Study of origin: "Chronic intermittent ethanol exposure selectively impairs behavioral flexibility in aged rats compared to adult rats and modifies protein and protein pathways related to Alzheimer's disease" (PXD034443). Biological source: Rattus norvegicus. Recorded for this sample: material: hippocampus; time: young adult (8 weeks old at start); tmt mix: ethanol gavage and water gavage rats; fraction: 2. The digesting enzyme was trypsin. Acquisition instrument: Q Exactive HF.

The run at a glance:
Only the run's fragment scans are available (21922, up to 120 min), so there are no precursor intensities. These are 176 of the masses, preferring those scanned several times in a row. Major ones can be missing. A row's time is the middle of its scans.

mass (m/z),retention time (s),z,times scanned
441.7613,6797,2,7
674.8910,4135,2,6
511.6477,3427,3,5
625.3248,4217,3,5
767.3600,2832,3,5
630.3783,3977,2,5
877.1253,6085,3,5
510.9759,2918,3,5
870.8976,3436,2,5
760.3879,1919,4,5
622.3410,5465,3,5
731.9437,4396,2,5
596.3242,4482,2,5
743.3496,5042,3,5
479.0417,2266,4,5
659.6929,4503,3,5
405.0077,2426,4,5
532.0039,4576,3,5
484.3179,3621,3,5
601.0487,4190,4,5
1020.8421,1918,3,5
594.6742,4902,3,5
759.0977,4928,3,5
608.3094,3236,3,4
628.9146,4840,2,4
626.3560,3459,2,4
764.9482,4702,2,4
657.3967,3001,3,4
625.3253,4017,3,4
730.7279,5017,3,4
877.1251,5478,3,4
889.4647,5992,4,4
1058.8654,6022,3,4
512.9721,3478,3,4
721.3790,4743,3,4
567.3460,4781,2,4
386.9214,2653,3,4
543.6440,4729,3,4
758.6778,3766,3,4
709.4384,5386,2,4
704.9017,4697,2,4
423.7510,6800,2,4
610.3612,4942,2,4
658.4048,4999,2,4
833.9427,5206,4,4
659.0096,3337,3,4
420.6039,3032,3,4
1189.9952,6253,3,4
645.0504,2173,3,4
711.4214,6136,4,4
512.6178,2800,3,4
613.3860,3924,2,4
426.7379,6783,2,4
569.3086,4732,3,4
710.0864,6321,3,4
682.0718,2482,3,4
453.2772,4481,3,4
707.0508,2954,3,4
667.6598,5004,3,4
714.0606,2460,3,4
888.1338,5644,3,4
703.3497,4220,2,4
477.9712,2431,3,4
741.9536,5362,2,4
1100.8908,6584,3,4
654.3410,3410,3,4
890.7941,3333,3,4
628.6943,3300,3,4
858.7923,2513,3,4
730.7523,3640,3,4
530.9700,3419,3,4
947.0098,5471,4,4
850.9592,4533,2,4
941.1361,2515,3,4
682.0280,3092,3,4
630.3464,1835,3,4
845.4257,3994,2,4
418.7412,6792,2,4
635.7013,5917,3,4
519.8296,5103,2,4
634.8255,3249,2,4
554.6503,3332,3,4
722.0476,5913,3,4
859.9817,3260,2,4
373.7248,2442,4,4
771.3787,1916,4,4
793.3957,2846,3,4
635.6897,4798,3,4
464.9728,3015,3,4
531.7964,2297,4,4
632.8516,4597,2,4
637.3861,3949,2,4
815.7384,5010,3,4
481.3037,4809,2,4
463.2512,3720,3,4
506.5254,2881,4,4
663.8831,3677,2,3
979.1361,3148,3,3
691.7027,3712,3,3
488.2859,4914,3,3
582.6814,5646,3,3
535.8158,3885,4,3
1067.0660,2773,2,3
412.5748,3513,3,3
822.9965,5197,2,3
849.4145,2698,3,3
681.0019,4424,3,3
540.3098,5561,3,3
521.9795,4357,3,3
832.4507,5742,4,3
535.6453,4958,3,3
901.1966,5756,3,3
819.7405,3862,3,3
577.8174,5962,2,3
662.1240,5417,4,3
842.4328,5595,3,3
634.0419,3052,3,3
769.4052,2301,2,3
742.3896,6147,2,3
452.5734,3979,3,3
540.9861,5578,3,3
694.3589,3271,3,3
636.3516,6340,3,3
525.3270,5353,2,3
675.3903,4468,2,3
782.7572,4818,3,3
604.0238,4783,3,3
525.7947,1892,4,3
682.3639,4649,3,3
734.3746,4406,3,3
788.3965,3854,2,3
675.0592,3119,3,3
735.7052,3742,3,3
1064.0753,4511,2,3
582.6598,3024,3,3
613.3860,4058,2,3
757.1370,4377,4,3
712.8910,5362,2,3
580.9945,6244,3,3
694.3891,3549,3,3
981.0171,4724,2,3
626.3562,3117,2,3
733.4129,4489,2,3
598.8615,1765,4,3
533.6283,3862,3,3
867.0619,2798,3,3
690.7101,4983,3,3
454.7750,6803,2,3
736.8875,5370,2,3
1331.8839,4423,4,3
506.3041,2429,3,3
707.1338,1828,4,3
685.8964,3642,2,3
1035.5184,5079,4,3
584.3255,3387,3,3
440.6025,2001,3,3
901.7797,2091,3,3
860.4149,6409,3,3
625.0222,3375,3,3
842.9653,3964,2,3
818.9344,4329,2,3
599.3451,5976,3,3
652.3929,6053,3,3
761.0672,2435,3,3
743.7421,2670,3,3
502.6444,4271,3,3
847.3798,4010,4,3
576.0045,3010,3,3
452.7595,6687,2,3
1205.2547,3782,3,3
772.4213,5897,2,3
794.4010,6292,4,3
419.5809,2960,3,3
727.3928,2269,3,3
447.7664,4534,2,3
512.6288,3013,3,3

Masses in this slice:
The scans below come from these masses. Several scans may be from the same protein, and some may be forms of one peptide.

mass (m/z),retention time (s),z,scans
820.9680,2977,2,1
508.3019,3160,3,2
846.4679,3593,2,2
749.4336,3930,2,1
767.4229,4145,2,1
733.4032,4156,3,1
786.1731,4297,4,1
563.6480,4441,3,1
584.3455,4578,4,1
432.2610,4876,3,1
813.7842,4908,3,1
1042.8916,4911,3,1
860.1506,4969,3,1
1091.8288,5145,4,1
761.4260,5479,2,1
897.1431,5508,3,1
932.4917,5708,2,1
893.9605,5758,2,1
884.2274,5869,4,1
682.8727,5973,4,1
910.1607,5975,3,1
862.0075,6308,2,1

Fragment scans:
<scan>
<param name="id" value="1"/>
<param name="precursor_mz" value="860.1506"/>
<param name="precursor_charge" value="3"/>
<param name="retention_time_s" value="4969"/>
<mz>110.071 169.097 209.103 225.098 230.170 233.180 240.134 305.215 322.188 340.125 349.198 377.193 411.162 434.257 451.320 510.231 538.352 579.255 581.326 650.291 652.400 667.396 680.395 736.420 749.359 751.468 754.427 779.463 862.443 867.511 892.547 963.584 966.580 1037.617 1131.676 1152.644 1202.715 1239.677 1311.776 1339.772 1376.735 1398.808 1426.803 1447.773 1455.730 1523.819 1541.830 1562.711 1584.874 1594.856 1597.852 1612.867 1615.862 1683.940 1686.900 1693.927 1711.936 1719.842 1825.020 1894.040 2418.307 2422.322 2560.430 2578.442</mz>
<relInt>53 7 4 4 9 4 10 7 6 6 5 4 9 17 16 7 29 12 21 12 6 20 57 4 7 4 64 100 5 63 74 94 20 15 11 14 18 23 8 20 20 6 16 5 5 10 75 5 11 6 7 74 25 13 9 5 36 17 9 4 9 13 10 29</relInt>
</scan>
Marked peaks:
ion	m/z
b4	779.463
b6	963.584
b12	1541.830
b5	892.547
b13	1612.867
y4	754.427
y5	867.511
b3	680.395
Imm-H	110.071
b14	1711.936
p	2578.442
y2	538.352
y13	1615.862
y9	1239.677
b2	581.326
y10	1376.735
b10	1339.772
y3	667.396
y6	966.580
b9	1202.715
b1	434.257
b11	1426.803
y1	451.320
y7	1037.617
y8	1152.644
a14	1683.940
int. PAAHSD	579.255
b8	1131.676
a13	1584.874
int. APA	240.134
b12-H2O	1523.819
b15	1825.020
int. AHSD	411.162
y14	1686.900
a10	1311.776
int. AP	169.097
cleaved tag	305.215
y13-H2O	1597.852
a3	652.400
int. HSD	340.125
a11	1398.808
b13-H2O	1594.856
y11	1447.773
b14-H2O	1693.927
a4	751.468
int. PAAH	377.193
y4-H2O	736.420
int. HS	225.098
b16-H2O	1894.040
int. AH	209.103
Best match: [+304.2071]-EFVVIAPAAHSDAVLSESK[+304.2071]
Assignment confidence: 99%
From: Rab3 GTPase-activating protein catalytic subunit (Rab3gap1, F1LP59)

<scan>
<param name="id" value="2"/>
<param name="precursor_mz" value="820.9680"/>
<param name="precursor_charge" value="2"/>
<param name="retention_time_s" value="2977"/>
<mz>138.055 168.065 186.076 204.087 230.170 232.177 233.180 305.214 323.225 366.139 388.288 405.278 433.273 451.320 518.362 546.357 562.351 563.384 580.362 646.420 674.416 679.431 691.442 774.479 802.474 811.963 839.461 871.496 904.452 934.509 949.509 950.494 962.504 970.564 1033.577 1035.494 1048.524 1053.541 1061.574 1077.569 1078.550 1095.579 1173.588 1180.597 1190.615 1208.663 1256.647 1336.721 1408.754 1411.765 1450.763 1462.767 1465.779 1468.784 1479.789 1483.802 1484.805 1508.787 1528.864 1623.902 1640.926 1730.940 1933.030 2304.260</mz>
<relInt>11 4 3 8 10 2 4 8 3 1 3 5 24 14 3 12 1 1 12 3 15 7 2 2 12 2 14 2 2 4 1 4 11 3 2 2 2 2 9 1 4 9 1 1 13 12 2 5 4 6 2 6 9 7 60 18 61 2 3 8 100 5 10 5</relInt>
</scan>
Marked peaks:
ion	m/z
p	1640.926
b1	433.273
b3	674.416
y1	451.320
y4	839.461
b7	1190.615
b4	802.474
y7	1208.663
b2	546.357
y2	580.362
b5	962.504
b6	1061.574
y6	1095.579
cleaved tag	305.214
y3	679.431
a1	405.278
a5	934.509
y6-NH3	1078.550
y5-NH3	950.494
a2	518.362
a3	646.420
a6	1033.577
a4	774.479
p-H2O²⁺	811.963
b7-NH3	1173.588
y5-H2O	949.509
y6-H2O	1077.569
y2-H2O	562.351
Best match: [+304.2071]-QLQQC[+57.0215]VEK[+304.2071]
Assignment confidence: 99%
From: RAS protein activator like 1 (Rasal1, D3ZHY9)

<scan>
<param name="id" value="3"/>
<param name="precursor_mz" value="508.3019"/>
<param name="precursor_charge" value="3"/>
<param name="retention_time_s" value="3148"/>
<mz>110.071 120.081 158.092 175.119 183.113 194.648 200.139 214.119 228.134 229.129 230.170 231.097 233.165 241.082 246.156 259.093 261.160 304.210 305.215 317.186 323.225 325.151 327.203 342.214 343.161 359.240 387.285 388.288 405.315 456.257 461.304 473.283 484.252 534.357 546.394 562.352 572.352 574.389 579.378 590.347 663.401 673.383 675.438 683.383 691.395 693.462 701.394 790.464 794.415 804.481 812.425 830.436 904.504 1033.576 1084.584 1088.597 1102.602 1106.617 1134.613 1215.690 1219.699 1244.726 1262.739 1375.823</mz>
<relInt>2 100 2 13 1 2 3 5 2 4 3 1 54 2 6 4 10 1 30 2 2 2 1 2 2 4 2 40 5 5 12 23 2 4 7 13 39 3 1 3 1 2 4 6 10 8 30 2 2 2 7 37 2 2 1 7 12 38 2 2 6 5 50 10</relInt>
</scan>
Marked peaks:
ion	m/z
Imm-F	120.081
a2	233.165
y8	1262.739
y5	572.352
y7	830.436
y6	701.394
cleaved tag	305.215
y4	473.283
y1	175.119
int. K[+304.2071]E	562.352
b2	261.160
y9	1375.823
int. K[+304.2071]EE	691.395
b3	693.462
y7-H2O	812.425
int. LK[+304.2071]	546.394
y2	246.156
y6-H2O	683.383
y8-H2O	1244.726
int. VN	214.119
y4-NH3	456.257
int. LK[+304.2071]E	675.438
y3	359.240
y2-NH3	229.129
int. K[+304.2071]E-CO	534.357
int. EE	259.093
int. NI-CO	200.139
y1-NH3	158.092
int. EE-H2O	241.082
int. LK[+304.2071]EE	804.481
int. K[+304.2071]EEV	790.464
int. NI	228.134
int. EVN	343.161
y3-NH3	342.214
int. EVN-H2O	325.151
int. K[+304.2071]EE-H2O	673.383
int. VNI	327.203
int. EE-CO	231.097
Best match: FLK[+304.2071]EEVNIAR
Assignment confidence: 99%
From: Neuronal-specific septin-3 (Septin3, Q9WU34)

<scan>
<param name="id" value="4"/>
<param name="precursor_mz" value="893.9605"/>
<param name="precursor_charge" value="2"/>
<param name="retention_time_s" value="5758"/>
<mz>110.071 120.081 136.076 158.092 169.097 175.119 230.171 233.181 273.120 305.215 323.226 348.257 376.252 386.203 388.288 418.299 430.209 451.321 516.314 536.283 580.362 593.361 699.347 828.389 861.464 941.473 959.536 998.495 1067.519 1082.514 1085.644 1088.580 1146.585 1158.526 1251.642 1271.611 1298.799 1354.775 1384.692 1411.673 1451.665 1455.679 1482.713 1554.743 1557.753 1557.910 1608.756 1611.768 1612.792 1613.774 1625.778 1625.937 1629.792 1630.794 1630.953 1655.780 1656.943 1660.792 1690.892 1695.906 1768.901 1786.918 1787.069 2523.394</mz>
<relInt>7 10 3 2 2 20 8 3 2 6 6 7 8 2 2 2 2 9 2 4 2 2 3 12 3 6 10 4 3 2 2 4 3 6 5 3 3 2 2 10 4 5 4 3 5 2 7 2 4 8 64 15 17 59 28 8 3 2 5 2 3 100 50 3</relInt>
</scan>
Marked peaks:
ion	m/z
p	1786.918
y1	175.119
b4	828.389
y11	1411.673
y8	959.536
b1	376.252
a1	348.257
b5	941.473
cleaved tag	305.215
b7	1158.526
y10	1251.642
y9	1088.580
b6	998.495
b11	1612.792
b2	536.283
Imm-Y	136.076
b8	1271.611
b3	699.347
b9	1384.692
y2-NH3	273.120
y4	516.314
y3-NH3	386.203
y1-NH3	158.092
Best match: [+304.2071]-AC[+57.0215]YELGC[+57.0215]LLLDR
Assignment confidence: 99%
From: Tetratricopeptide repeat protein 39C (Ttc39c, Q0VGK2)

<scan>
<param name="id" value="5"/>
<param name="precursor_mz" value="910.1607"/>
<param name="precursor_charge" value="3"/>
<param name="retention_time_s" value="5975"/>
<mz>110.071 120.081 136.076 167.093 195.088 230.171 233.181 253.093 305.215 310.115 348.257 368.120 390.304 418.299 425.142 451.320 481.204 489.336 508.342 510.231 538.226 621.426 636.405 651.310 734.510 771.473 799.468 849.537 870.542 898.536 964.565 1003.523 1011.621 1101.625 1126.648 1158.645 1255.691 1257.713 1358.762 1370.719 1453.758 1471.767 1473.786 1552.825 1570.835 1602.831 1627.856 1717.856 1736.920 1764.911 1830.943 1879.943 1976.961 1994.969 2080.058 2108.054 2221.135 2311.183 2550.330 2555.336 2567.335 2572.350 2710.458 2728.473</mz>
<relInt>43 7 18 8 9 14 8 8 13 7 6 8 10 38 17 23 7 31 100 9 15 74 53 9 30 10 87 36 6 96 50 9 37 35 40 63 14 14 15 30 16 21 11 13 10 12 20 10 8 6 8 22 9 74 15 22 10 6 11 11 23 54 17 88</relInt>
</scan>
Marked peaks:
ion	m/z
y2	508.342
b5	898.536
p	2728.473
b4	799.468
b15	1994.969
y3	621.426
y8	1158.645
b3	636.405
y6	964.565
Imm-H	110.071
b7	1126.648
b1	418.299
b6	1011.621
y5	849.537
y7	1101.625
b2	489.336
b9	1370.719
y4	734.510
y1	451.320
b14	1879.943
b16	2108.054
b10	1471.767
b12	1627.856
Imm-Y	136.076
int. GHDD	425.142
b10-H2O	1453.758
a16	2080.058
y10	1358.762
y9	1257.713
b8	1255.691
cleaved tag	305.215
b11-H2O	1552.825
y12	1602.831
y11	1473.786
b17	2221.135
b11	1570.835
a1	390.304
a4	771.473
y13	1717.856
b15-H2O	1976.961
int. GH	195.088
a13	1736.920
int. GH-CO	167.093
y14	1830.943
int. HDD	368.120
int. HD	253.093
int. HDDI	481.204
Imm-F	120.081
int. GHD	310.115
b13	1764.911
y18	2311.183
a5	870.542
Best match: [+304.2071]-LAFYVLDEDTVGHDDIIGK[+304.2071]
Assignment confidence: 99%
From: RAS protein activator like 1 (Rasal1, D3ZHY9)

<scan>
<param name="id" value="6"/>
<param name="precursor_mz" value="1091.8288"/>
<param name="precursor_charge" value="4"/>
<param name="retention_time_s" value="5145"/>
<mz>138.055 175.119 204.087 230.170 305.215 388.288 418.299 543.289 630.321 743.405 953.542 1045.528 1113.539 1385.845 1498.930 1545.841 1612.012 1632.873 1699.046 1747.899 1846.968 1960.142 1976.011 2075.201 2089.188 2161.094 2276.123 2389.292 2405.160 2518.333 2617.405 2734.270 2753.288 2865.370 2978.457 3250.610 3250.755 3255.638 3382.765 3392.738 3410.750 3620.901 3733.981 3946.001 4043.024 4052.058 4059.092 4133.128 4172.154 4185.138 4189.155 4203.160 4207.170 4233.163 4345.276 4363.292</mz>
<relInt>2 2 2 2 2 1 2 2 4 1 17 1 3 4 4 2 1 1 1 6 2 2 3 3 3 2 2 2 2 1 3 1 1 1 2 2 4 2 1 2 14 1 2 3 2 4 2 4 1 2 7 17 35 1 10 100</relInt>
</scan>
Marked peaks:
ion	m/z
y9	953.542
b10	1747.899
y10	1385.845
y11	1498.930
y6	630.321
b7	1113.539
y22	2617.405
b12	1976.011
y17	2089.188
b1	418.299
b11	1846.968
b14	2161.094
y16	1960.142
b16	2405.160
y20	2389.292
b15	2276.123
cleaved tag	305.215
y5	543.289
b8	1545.841
y1	175.119
b31-H2O	4172.154
y12	1612.012
y21	2518.333
b9	1632.873
y13	1699.046
b20	2753.288
y7	743.405
b13²⁺	1045.528
Best match: [+304.2071]-ISENYSDK[+304.2071]SDVENADESSSSILK[+304.2071]PLISPAAER
Assignment confidence: 99%
From: Electrogenic sodium bicarbonate cotransporter 1 (Slc4a4, Q9JI66)

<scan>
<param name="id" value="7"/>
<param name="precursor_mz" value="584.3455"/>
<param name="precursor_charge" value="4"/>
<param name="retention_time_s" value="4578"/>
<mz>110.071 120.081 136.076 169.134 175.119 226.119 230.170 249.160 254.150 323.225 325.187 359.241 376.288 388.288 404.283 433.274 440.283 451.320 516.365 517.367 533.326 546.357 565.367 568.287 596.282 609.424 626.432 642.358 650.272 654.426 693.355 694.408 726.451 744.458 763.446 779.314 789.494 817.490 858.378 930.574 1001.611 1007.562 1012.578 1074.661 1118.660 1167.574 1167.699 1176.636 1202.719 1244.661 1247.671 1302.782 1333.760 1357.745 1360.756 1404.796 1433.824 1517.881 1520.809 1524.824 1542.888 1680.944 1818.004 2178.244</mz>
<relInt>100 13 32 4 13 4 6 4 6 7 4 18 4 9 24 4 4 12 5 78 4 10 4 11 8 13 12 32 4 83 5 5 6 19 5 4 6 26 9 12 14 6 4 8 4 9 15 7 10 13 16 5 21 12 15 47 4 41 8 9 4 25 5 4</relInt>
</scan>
Marked peaks:
ion	m/z
Imm-H	110.071
b3	654.426
b2	517.367
y10	1404.796
y11	1517.881
Imm-Y	136.076
y6	642.358
b4	817.490
y12	1680.944
b1	404.283
y9	1333.760
y3	359.241
b6	1001.611
y1	175.119
b5	930.574
a3	626.432
y8	1202.719
y7	1074.661
a4	789.494
y13	1818.004
int. AMQK[+304.2071]	763.446
a1	376.288
Best match: [+304.2071]-VLHYLAMQK[+304.2071]PADLAR
Assignment confidence: 99%
From: Rab3 GTPase-activating protein catalytic subunit (Rab3gap1, F1LP59)

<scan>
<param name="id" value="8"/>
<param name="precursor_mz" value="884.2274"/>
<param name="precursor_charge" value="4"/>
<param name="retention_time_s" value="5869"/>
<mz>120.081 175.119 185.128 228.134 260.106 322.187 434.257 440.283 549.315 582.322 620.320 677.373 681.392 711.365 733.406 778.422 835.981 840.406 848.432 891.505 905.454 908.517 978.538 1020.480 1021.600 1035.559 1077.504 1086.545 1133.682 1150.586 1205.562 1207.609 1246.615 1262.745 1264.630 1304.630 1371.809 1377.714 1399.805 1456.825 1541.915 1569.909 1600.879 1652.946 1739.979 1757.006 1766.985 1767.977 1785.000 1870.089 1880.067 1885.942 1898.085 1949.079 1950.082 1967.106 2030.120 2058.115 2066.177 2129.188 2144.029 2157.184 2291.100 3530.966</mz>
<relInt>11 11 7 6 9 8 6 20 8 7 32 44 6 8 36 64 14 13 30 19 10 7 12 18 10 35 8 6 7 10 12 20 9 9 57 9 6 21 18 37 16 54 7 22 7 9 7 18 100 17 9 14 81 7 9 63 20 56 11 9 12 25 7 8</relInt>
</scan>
Marked peaks:
ion	m/z
b14	1785.000
b15	1898.085
y7	778.422
y13	1264.630
b16	2058.115
b12	1569.909
y6	677.373
b11	1456.825
y10	1035.559
b17	2157.184
b13-H2O	1652.946
y14	1377.714
a16	2030.120
y12	1207.609
y8	891.505
b14-NH3	1767.977
b10	1399.805
a15	1870.089
a12	1541.915
b13²⁺	835.981
y9	978.538
Imm-F	120.081
y1	175.119
y11	1150.586
b7	1021.600
int. C[+57.0215]V	260.106
y13-H2O	1246.615
b15-H2O	1880.067
a17	2129.188
b9	1262.745
a14	1757.006
y2	322.187
y4	549.315
b14-H2O	1766.985
b6	908.517
a10	1371.809
int. NL	228.134
Best match: [+304.2071]-LAAAYNLLQHGITNLC[+57.0215]VIGGDGSLTGANIFR
Assignment confidence: 99%
From: ATP-dependent 6-phosphofructokinase, liver type (Pfkl, P30835)

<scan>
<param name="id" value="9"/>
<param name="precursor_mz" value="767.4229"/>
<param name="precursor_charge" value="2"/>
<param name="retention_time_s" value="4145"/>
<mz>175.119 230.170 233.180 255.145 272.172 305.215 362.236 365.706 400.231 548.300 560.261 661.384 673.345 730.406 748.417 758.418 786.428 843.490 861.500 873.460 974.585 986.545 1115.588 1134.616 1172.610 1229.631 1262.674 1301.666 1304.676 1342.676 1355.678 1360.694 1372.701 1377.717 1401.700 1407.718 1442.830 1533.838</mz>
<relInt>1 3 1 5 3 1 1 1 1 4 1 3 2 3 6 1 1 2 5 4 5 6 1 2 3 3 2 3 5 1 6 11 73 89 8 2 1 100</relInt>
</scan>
Marked peaks:
ion	m/z
p	1533.838
y8	986.545
b5	748.417
b6	861.500
b7	974.585
y2-NH3	255.145
b3	548.300
y7	873.460
y2	272.172
b4	661.384
y10	1172.610
b5-H2O	730.406
y5	673.345
b6-H2O	843.490
b9	1262.674
b8	1134.616
y4	560.261
y6	786.428
cleaved tag	305.215
y1	175.119
p-H2O²⁺	758.418
b1	362.236
y3	400.231
y9	1115.588
Best match: [+304.2071]-GGEISILC[+57.0215]QPR
Assignment confidence: 99%
From: Contactin-2 (Cntn2, P22063)

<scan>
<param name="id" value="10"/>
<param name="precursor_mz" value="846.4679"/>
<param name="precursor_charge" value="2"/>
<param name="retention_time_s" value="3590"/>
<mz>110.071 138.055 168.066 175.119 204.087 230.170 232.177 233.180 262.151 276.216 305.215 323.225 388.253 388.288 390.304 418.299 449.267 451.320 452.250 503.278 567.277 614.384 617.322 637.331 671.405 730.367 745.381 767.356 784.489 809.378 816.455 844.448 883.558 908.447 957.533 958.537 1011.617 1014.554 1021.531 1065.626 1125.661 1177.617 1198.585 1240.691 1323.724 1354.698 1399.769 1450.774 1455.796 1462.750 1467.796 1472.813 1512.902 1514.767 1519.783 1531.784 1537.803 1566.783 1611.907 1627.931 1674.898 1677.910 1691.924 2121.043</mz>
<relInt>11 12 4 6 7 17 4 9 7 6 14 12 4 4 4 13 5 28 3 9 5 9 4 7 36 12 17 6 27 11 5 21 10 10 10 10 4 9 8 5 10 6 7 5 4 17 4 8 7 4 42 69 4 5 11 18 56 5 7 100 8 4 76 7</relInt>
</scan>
Marked peaks:
ion	m/z
p	1691.924
y3	671.405
y1	451.320
y4	784.489
b5-CH4SO	844.448
b4-CH4SO	745.381
cleaved tag	305.215
b4	809.378
y7	1125.661
y5	883.558
b5	908.447
b6-CH4SO iso1	958.537
b6-CH4SO	957.533
y2	614.384
b2-CH4SO	503.278
b7-CH4SO	1014.554
b6	1021.531
b8-CH4SO	1177.617
y8	1240.691
b2	567.277
b3-CH4SO	617.322
y6	1011.617
b1	452.250
Best match: [+304.2071]-M[+15.9949]DNQVLGYK[+304.2071]
Assignment confidence: 99%
From: Dematin actin binding protein (Dmtn, A0A8I6AT61)

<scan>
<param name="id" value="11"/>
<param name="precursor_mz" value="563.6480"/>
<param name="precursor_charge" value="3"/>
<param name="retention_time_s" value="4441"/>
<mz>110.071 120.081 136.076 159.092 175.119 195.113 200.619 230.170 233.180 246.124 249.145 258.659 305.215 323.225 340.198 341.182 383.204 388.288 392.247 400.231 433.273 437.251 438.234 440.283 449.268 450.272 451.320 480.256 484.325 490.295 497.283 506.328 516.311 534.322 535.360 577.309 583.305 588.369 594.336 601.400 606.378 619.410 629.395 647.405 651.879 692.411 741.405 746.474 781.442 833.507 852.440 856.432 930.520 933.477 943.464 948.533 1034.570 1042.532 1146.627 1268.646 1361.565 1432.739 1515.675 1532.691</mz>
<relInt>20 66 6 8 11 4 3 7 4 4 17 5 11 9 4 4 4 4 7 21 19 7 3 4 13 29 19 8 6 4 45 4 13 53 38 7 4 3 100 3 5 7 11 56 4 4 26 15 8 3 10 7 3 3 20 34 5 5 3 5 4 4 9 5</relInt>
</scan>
Marked peaks:
ion	m/z
y6	594.336
Imm-F	120.081
b3	647.405
b2	534.322
y5	497.283
b6	948.533
y7	741.405
y4	400.231
y9	943.464
b1	433.273
y5²⁺	249.145
b4	746.474
b2-H2O	516.311
y1	175.119
cleaved tag	305.215
b3-H2O	629.395
y5-NH3	480.256
a3	619.410
y8	856.432
y6-NH3	577.309
y10	1042.532
a2	506.328
y4-NH3	383.204
int. PP	195.113
b5	833.507
b6-H2O	930.520
y4²⁺	200.619
Best match: [+304.2071]-QTLVSDFPPPAGR
Assignment confidence: 99%
From: Rab3 GTPase-activating protein catalytic subunit (Rab3gap1, F1LP59)

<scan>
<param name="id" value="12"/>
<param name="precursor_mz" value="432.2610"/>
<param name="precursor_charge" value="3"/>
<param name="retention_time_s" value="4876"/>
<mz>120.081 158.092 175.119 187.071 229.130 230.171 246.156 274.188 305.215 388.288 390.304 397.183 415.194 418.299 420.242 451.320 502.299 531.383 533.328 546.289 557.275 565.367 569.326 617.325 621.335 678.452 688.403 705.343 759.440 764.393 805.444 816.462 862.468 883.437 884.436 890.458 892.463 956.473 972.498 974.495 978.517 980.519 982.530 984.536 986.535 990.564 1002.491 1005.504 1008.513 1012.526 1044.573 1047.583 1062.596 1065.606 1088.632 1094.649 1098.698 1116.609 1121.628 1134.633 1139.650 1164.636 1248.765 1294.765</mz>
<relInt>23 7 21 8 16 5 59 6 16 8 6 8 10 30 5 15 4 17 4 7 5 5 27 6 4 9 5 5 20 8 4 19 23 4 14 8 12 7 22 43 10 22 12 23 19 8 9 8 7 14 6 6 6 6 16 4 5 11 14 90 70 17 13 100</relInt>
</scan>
Marked peaks:
ion	m/z
p	1294.765
y2	246.156
b1	418.299
Imm-F	120.081
y1	175.119
b2	531.383
cleaved tag	305.215
y2-NH3	229.130
b3	678.452
y6	764.393
y1-NH3	158.092
y5	617.325
a1	390.304
Best match: [+304.2071]-LLFEELAR
Assignment confidence: 95%
From: Pyruvate kinase PKM (Pkm, P11980)

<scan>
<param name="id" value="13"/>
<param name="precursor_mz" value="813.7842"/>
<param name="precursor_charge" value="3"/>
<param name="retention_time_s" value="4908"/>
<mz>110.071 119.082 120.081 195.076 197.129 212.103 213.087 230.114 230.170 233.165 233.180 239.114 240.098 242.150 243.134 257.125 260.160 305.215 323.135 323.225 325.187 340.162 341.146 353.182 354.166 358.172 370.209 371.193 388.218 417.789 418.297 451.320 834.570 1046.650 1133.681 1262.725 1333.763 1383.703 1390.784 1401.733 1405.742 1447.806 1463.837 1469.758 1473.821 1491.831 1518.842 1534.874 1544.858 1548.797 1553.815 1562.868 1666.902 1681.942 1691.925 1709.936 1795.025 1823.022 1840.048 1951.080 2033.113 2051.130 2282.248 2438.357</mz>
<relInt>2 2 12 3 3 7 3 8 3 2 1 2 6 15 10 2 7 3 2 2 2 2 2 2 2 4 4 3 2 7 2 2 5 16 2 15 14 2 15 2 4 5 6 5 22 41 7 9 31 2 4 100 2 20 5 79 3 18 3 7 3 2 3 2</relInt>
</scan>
Marked peaks:
ion	m/z
b10	1562.868
b11	1709.936
b9	1491.831
b10-H2O	1544.858
b9-H2O	1473.821
a11	1681.942
b12	1823.022
b4	1046.650
y2-H2O	242.150
b8	1390.784
b6	1262.725
b7	1333.763
Imm-F	120.081
y2-NH3	243.134
a10	1534.874
int. QT	230.114
int. QT-H2O	212.103
b2²⁺	417.789
b13	1951.080
y2	260.160
a9	1463.837
b2	834.570
b11-H2O	1691.925
y3-H2O	370.209
int. QTQ	358.172
a12	1795.025
cleaved tag	305.215
y3-NH3	371.193
int. PD	213.087
int. QQ	257.125
int. QTQ-H2O	340.162
b5	1133.681
y3	388.218
Best match: [+304.2071]-PK[+304.2071]PDSEAGTAFIQTQQL
Assignment confidence: 99%
From: Pyruvate kinase PKM (Pkm, P11980)

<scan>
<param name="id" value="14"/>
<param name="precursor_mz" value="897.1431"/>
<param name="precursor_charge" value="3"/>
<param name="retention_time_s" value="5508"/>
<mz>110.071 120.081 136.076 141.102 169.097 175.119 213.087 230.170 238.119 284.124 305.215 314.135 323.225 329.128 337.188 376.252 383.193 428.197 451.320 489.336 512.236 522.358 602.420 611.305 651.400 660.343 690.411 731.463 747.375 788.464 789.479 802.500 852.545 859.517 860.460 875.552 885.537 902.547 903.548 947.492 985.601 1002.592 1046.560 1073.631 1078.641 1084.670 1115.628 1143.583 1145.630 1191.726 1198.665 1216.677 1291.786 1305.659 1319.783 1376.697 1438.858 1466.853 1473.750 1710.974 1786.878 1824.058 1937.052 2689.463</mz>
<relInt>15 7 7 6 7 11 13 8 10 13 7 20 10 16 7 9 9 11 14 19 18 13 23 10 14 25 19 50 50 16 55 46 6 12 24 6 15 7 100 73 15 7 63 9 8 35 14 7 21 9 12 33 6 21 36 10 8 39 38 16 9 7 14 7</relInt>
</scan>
Marked peaks:
ion	m/z
b6	903.548
y9	947.492
y10	1046.560
b4	731.463
y7	747.375
b5	802.500
y14	1473.750
b9	1216.677
y6	660.343
y8	860.460
b3	602.420
y12	1305.659
y11	1145.630
int. TPD	314.135
b2	489.336
int. PAC[+57.0215]	329.128
b6-H2O	885.537
b8	1115.628
int. PD	213.087
b9-H2O	1198.665
y1	175.119
int. PAC[+57.0215]V	428.197
y13	1376.697
b1	376.252
y17	1786.878
int. PA	169.097
cleaved tag	305.215
a6	875.552
int. PA-CO	141.102
Best match: [+304.2071]-ALLEATPDTPAC[+57.0215]VVSLSGNQSVR
Assignment confidence: 99%
From: ATP-dependent 6-phosphofructokinase, liver type (Pfkl, P30835)

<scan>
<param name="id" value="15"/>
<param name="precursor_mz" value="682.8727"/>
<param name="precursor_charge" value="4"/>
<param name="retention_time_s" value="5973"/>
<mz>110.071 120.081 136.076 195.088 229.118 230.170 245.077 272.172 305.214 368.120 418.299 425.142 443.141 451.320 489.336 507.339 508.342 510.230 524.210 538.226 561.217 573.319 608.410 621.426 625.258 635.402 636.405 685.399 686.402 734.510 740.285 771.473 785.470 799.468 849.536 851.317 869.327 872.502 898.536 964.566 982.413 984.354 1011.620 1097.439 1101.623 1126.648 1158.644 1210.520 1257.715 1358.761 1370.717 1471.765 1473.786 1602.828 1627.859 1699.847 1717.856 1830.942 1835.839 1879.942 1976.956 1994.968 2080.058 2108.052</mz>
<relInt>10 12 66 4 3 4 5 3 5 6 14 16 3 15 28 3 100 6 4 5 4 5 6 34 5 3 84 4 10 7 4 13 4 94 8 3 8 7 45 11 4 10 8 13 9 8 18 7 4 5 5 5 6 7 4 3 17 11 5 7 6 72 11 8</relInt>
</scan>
Same neutral mass as scan 5, in a different charge state and at about the same time. The peaks in common include that scan's y7, y8, y9, y10, y11, y12, y13 and y14.
Marked peaks:
ion	m/z
y2	508.342
b4	799.468
b3	636.405
b15	1994.968
Imm-Y	136.076
b5	898.536
y3	621.426
b2	489.336
y8	1158.644
y13	1717.856
int. GHDD	425.142
y1	451.320
b1	418.299
a4	771.473
Imm-F	120.081
y6	964.566
a16	2080.058
y14	1830.942
Imm-H	110.071
y7	1101.623
b7	1126.648
y5	849.536
b6	1011.620
b16	2108.052
y4	734.510
y12	1602.828
b14	1879.942
int. HDD	368.120
y11	1473.786
a3	608.410
b15-H2O	1976.956
int. DE	245.077
b9	1370.717
y10	1358.761
cleaved tag	305.214
b10	1471.765
y9	1257.715
int. GH	195.088
b12	1627.859
int. LD	229.118
y13-H2O	1699.847
Best match: [+304.2071]-LAFYVLDEDTVGHDDIIGK[+304.2071]
Assignment confidence: 99%
From: RAS protein activator like 1 (Rasal1, D3ZHY9)

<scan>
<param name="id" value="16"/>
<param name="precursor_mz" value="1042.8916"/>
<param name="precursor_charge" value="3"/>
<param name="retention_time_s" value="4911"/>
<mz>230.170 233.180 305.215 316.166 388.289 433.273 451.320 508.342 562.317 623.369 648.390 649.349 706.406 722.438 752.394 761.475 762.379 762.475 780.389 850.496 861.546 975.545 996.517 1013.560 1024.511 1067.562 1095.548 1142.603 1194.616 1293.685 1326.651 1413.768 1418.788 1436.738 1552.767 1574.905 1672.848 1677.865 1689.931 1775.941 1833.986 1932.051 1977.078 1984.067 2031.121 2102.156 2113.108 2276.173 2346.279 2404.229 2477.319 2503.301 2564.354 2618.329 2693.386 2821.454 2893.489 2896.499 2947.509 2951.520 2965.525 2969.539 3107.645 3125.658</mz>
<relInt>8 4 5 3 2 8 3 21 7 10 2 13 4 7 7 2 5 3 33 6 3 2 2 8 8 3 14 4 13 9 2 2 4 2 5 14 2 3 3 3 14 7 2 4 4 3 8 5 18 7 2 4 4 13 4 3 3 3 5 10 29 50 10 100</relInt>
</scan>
Marked peaks:
ion	m/z
b4	780.389
y2	508.342
b7	1095.548
y8	1574.905
y11	1833.986
b3	649.349
b8	1194.616
y3	623.369
b9	1293.685
y6	1013.560
b6	1024.511
b1	433.273
b2	562.317
y4	722.438
a4	752.394
y5	850.496
b4-H2O	762.379
b12	1552.767
cleaved tag	305.215
y7	1142.603
y1	451.320
y9	1689.931
int. PFA	316.166
a6	996.517
Best match: [+304.2071]-QESMPFAVVGSDK[+304.2071]EYQVN[+0.9840]GK[+304.2071]
Assignment confidence: 99%
From: Neuronal-specific septin-3 (Septin3, Q9WU34)

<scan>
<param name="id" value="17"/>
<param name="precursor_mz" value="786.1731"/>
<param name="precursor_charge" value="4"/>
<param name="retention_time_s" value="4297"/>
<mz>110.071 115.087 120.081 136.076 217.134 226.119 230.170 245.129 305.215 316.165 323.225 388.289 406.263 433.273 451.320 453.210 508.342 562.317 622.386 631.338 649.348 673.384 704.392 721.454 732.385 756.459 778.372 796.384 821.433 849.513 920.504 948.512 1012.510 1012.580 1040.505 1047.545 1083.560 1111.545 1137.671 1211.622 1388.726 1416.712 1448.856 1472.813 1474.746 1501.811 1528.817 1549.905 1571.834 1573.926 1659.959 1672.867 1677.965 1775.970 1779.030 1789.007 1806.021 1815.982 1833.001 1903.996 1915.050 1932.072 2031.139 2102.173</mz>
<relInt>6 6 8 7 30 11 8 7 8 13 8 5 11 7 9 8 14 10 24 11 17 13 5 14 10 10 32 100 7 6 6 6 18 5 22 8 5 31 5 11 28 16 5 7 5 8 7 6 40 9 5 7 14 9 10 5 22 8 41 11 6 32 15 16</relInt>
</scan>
Relative to scan 16, this peptide measures about 15.01 Da heavier. The peaks in common include scan 16's b1, b2, b3, y1 and y2.
Marked peaks:
ion	m/z
b4	796.384
y11	1833.001
y12	1932.072
b4-H2O	778.372
b7	1111.545
int. PF-CO	217.134
y3	622.386
b6	1040.505
a6	1012.510
b3	649.348
y14	2102.173
y13	2031.139
y4	721.454
y2	508.342
int. PFA	316.165
b3-H2O	631.338
b2	562.317
b4-CH4SO	732.385
y8	1573.926
y10	1775.970
y1	451.320
y11-NH3	1815.982
cleaved tag	305.215
Imm-F	120.081
b7-CH4SO	1047.545
int. PF	245.129
b1	433.273
Imm-Y	136.076
y5	849.513
y12-NH3	1915.050
y6	1012.580
Best match: [+304.2071]-QESM[+15.9949]PFAVVGSDK[+304.2071]EYQVNGK[+304.2071]
Assignment confidence: 99%
From: Neuronal-specific septin-3 (Septin3, Q9WU34)

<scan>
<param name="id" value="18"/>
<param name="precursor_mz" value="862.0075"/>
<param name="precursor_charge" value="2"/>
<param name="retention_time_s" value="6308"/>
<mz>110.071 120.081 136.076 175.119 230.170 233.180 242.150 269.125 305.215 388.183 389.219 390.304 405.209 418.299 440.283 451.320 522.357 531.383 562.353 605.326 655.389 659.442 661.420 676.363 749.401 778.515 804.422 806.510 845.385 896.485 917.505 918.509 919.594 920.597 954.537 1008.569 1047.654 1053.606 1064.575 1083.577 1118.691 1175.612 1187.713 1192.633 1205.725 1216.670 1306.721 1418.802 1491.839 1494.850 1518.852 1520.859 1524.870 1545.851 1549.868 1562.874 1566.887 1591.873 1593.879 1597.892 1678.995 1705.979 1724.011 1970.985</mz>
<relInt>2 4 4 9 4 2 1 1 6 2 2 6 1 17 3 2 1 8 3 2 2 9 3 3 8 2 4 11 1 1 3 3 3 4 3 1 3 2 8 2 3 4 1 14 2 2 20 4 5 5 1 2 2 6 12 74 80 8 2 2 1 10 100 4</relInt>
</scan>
Marked peaks:
ion	m/z
b1	418.299
y10	1192.633
b4	806.510
b3	659.442
y1	175.119
y9	1064.575
b2	531.383
a1	390.304
cleaved tag	305.215
Imm-F	120.081
y7	804.422
y10-NH3	1175.612
b7	1118.691
b6	1047.654
y6	676.363
y8 iso1	918.509
b5	919.594
y8	917.505
y5	605.326
int. IQF	389.219
b8	1205.725
y3-NH3	388.183
a4	778.515
b8-H2O	1187.713
y3	405.209
Best match: [+304.2071]-LIQFLQASITER
Assignment confidence: 99%
From: Phosphatidylinositol-specific phospholipase C, X domain containing 3 (Plcxd3, D4A1H2)

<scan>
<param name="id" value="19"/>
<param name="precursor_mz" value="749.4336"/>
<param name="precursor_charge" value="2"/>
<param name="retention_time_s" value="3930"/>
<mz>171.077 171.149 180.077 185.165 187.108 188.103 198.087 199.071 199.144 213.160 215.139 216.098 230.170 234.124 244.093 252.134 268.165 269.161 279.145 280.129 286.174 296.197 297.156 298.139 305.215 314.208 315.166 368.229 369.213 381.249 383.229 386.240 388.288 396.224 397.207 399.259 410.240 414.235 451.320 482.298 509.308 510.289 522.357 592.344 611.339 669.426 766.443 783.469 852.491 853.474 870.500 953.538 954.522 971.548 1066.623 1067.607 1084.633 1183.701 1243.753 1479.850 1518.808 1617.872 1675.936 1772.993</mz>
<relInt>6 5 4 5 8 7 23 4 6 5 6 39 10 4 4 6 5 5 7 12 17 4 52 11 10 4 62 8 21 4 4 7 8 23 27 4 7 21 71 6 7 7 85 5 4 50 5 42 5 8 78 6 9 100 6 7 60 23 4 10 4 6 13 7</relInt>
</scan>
Marked peaks:
ion	m/z
y6	971.548
y2	522.357
y5	870.500
y1	451.320
b3	315.166
y7	1084.633
b3-H2O	297.156
y3	669.426
y4	783.469
b2	216.098
b4-NH3	397.207
y8	1183.701
b2-H2O	198.087
b4-H2O	396.224
b4	414.235
int. SVV	286.174
b3-NH3	298.139
cleaved tag	305.215
y6-NH3	954.522
y5-NH3	853.474
int. SV	187.108
a2	188.103
b5-NH3	510.289
b5-H2O	509.308
y7-NH3	1067.607
a4	386.240
int. LT	215.139
y7-H2O	1066.623
y6-H2O	953.538
int. VV	199.144
int. VL	213.160
int. VV-CO	171.149
int. SVV-H2O	268.165
y4-NH3	766.443
int. VL-CO	185.165
y5-H2O	852.491
b2-NH3	199.071
int. SVVL	399.259
int. VLT	314.208
int. VLT-H2O	296.197
b6-NH3	611.339
Best match: QSVVLTSNFAK[+304.2071]
Assignment confidence: 99%
From: ADAM metallopeptidase domain 11 (Adam11, D4A6U1)

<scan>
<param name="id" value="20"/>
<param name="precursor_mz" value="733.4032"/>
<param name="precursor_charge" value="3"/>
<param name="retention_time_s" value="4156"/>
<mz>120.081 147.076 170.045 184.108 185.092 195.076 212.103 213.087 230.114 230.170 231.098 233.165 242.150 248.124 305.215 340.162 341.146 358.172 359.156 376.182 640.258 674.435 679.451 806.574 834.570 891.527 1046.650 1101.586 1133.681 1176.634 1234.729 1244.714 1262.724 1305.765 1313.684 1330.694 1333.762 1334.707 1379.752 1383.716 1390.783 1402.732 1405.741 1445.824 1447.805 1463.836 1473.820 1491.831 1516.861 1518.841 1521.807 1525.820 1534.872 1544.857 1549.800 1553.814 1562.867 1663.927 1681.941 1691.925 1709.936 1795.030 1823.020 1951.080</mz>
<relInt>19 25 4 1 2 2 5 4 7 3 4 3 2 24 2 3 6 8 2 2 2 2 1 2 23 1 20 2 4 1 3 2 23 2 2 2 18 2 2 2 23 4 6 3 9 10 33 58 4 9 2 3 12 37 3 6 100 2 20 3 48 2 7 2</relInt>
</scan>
Compared with scan 13, this peptide measures about 241.14 Da lighter. Shared peaks include that scan's b6, b7, b8, b9, b10, b11, b12 and b13. Moved by the same mass: scan 13's y3 to 147.076 (y1 here).
Marked peaks:
ion	m/z
b10	1562.867
b9	1491.831
b11	1709.936
b10-H2O	1544.857
b9-H2O	1473.820
y1	147.076
y2	248.124
b8	1390.783
b6	1262.724
b2	834.570
b4	1046.650
a11	1681.941
Imm-F	120.081
b7	1333.762
a10	1534.872
a9	1463.836
y3-H2O	358.172
y2-H2O	230.114
b12	1823.020
b5	1133.681
int. PD	213.087
y2-NH3	231.098
b11-H2O	1691.925
a6	1234.729
cleaved tag	305.215
int. IQ	242.150
y3-NH3	359.156
y3	376.182
int. PD-CO	185.092
a7	1305.765
b13	1951.080
a2	806.574
b6-H2O	1244.714
a12	1795.030
Best match: [+304.2071]-PK[+304.2071]PDSEAGTAFIQTQ
Assignment confidence: 99%
From: Pyruvate kinase PKM (Pkm, P11980)

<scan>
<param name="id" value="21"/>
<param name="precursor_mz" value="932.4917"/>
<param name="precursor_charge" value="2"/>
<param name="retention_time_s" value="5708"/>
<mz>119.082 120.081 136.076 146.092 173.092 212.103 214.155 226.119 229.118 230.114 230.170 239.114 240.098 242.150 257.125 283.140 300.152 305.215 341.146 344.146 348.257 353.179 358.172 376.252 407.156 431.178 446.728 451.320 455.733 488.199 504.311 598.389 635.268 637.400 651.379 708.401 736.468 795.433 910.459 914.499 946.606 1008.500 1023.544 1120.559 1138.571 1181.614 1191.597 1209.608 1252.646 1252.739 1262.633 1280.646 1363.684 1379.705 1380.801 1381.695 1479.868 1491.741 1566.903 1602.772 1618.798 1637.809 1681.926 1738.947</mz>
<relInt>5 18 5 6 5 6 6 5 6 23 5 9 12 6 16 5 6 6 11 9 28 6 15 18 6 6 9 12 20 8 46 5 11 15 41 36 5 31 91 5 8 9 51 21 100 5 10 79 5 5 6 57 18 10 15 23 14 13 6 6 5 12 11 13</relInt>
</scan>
Marked peaks: -
Best match: unknown

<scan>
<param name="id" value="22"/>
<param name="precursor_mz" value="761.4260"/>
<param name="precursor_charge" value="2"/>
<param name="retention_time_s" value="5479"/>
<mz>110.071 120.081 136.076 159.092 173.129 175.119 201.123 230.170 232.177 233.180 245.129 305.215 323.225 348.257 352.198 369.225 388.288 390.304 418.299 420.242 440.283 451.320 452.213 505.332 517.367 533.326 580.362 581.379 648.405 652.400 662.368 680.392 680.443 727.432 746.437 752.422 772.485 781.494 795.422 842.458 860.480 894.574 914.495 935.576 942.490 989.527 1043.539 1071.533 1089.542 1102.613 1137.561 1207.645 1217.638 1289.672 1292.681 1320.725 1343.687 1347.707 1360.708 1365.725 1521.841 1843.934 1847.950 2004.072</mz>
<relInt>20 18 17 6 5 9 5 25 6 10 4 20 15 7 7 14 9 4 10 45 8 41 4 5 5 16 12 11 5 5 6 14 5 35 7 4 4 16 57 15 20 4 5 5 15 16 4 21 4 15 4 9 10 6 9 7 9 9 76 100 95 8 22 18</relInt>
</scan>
Marked peaks:
ion	m/z
p	1521.841
b4	795.422
b1	420.242
y1	451.320
y3	727.432
b6	1071.533
cleaved tag	305.215
Imm-F	120.081
y5	989.527
b2	533.326
y6	1102.613
y4	842.458
b5	942.490
b3	680.392
y2	580.362
a2	505.332
a3	652.400
a5	914.495
p-H2O²⁺	752.422
a6	1043.539
Best match: [+304.2071]-DIFDFEK[+304.2071]
Assignment confidence: 99%
From: Mitoguardin 1 (Miga1, A0A0G2K2T2)

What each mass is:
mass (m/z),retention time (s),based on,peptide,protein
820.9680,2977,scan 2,[+304.2071]-QLQQC[+57.0215]VEK[+304.2071],Rasal1
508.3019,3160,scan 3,FLK[+304.2071]EEVNIAR,Septin3
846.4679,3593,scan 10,[+304.2071]-M[+15.9949]DNQVLGYK[+304.2071],Dmtn
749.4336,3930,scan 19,QSVVLTSNFAK[+304.2071],Adam11
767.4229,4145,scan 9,[+304.2071]-GGEISILC[+57.0215]QPR,Cntn2
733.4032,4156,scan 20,[+304.2071]-PK[+304.2071]PDSEAGTAFIQTQ,Pkm
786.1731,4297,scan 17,[+304.2071]-QESM[+15.9949]PFAVVGSDK[+304.2071]EYQVNGK[+304.2071],Septin3
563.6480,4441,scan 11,[+304.2071]-QTLVSDFPPPAGR,Rab3gap1
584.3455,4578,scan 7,[+304.2071]-VLHYLAMQK[+304.2071]PADLAR,Rab3gap1
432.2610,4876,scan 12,[+304.2071]-LLFEELAR,Pkm
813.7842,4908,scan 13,[+304.2071]-PK[+304.2071]PDSEAGTAFIQTQQL,Pkm
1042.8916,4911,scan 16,[+304.2071]-QESMPFAVVGSDK[+304.2071]EYQVN[+0.9840]GK[+304.2071],Septin3
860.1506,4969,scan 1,[+304.2071]-EFVVIAPAAHSDAVLSESK[+304.2071],Rab3gap1
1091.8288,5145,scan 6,[+304.2071]-ISENYSDK[+304.2071]SDVENADESSSSILK[+304.2071]PLISPAAER,Slc4a4
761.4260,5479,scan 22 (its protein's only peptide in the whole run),[+304.2071]-DIFDFEK[+304.2071],Miga1 (rests on one peptide)
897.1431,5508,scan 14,[+304.2071]-ALLEATPDTPAC[+57.0215]VVSLSGNQSVR,Pfkl
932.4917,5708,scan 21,unknown,-
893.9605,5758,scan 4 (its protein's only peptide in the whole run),[+304.2071]-AC[+57.0215]YELGC[+57.0215]LLLDR,Ttc39c (rests on one peptide)
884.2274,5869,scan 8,[+304.2071]-LAAAYNLLQHGITNLC[+57.0215]VIGGDGSLTGANIFR,Pfkl
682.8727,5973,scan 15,[+304.2071]-LAFYVLDEDTVGHDDIIGK[+304.2071],Rasal1
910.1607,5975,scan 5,[+304.2071]-LAFYVLDEDTVGHDDIIGK[+304.2071],Rasal1
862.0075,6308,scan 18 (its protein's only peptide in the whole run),[+304.2071]-LIQFLQASITER,Plcxd3 (rests on one peptide)

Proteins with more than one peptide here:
- Scans 1, 7 and 11: 3 peptides of Rab3 GTPase-activating protein catalytic subunit (Rab3gap1, F1LP59). These scans cover residues 152-170, 790-804 and 958-970 of its 1014 residues.
- Scans 2, 5 and 15: 2 peptides of RAS protein activator like 1 (Rasal1, D3ZHY9). These scans cover residues 68-86 and 442-449 of its 801 residues.
- Scans 3, 16 and 17: 2 peptides of Neuronal-specific septin-3 (Septin3, Q9WU34). These scans cover residues 153-162 and 256-275 of its 358 residues.
- Scans 8 and 14: 2 peptides of ATP-dependent 6-phosphofructokinase, liver type (Pfkl, P30835). These scans cover residues 99-129 and 323-345 of its 780 residues.
- Scans 12, 13 and 20: 3 peptides of Pyruvate kinase PKM (Pkm, P11980). These scans cover residues 2-18 and 393-400 of its 531 residues.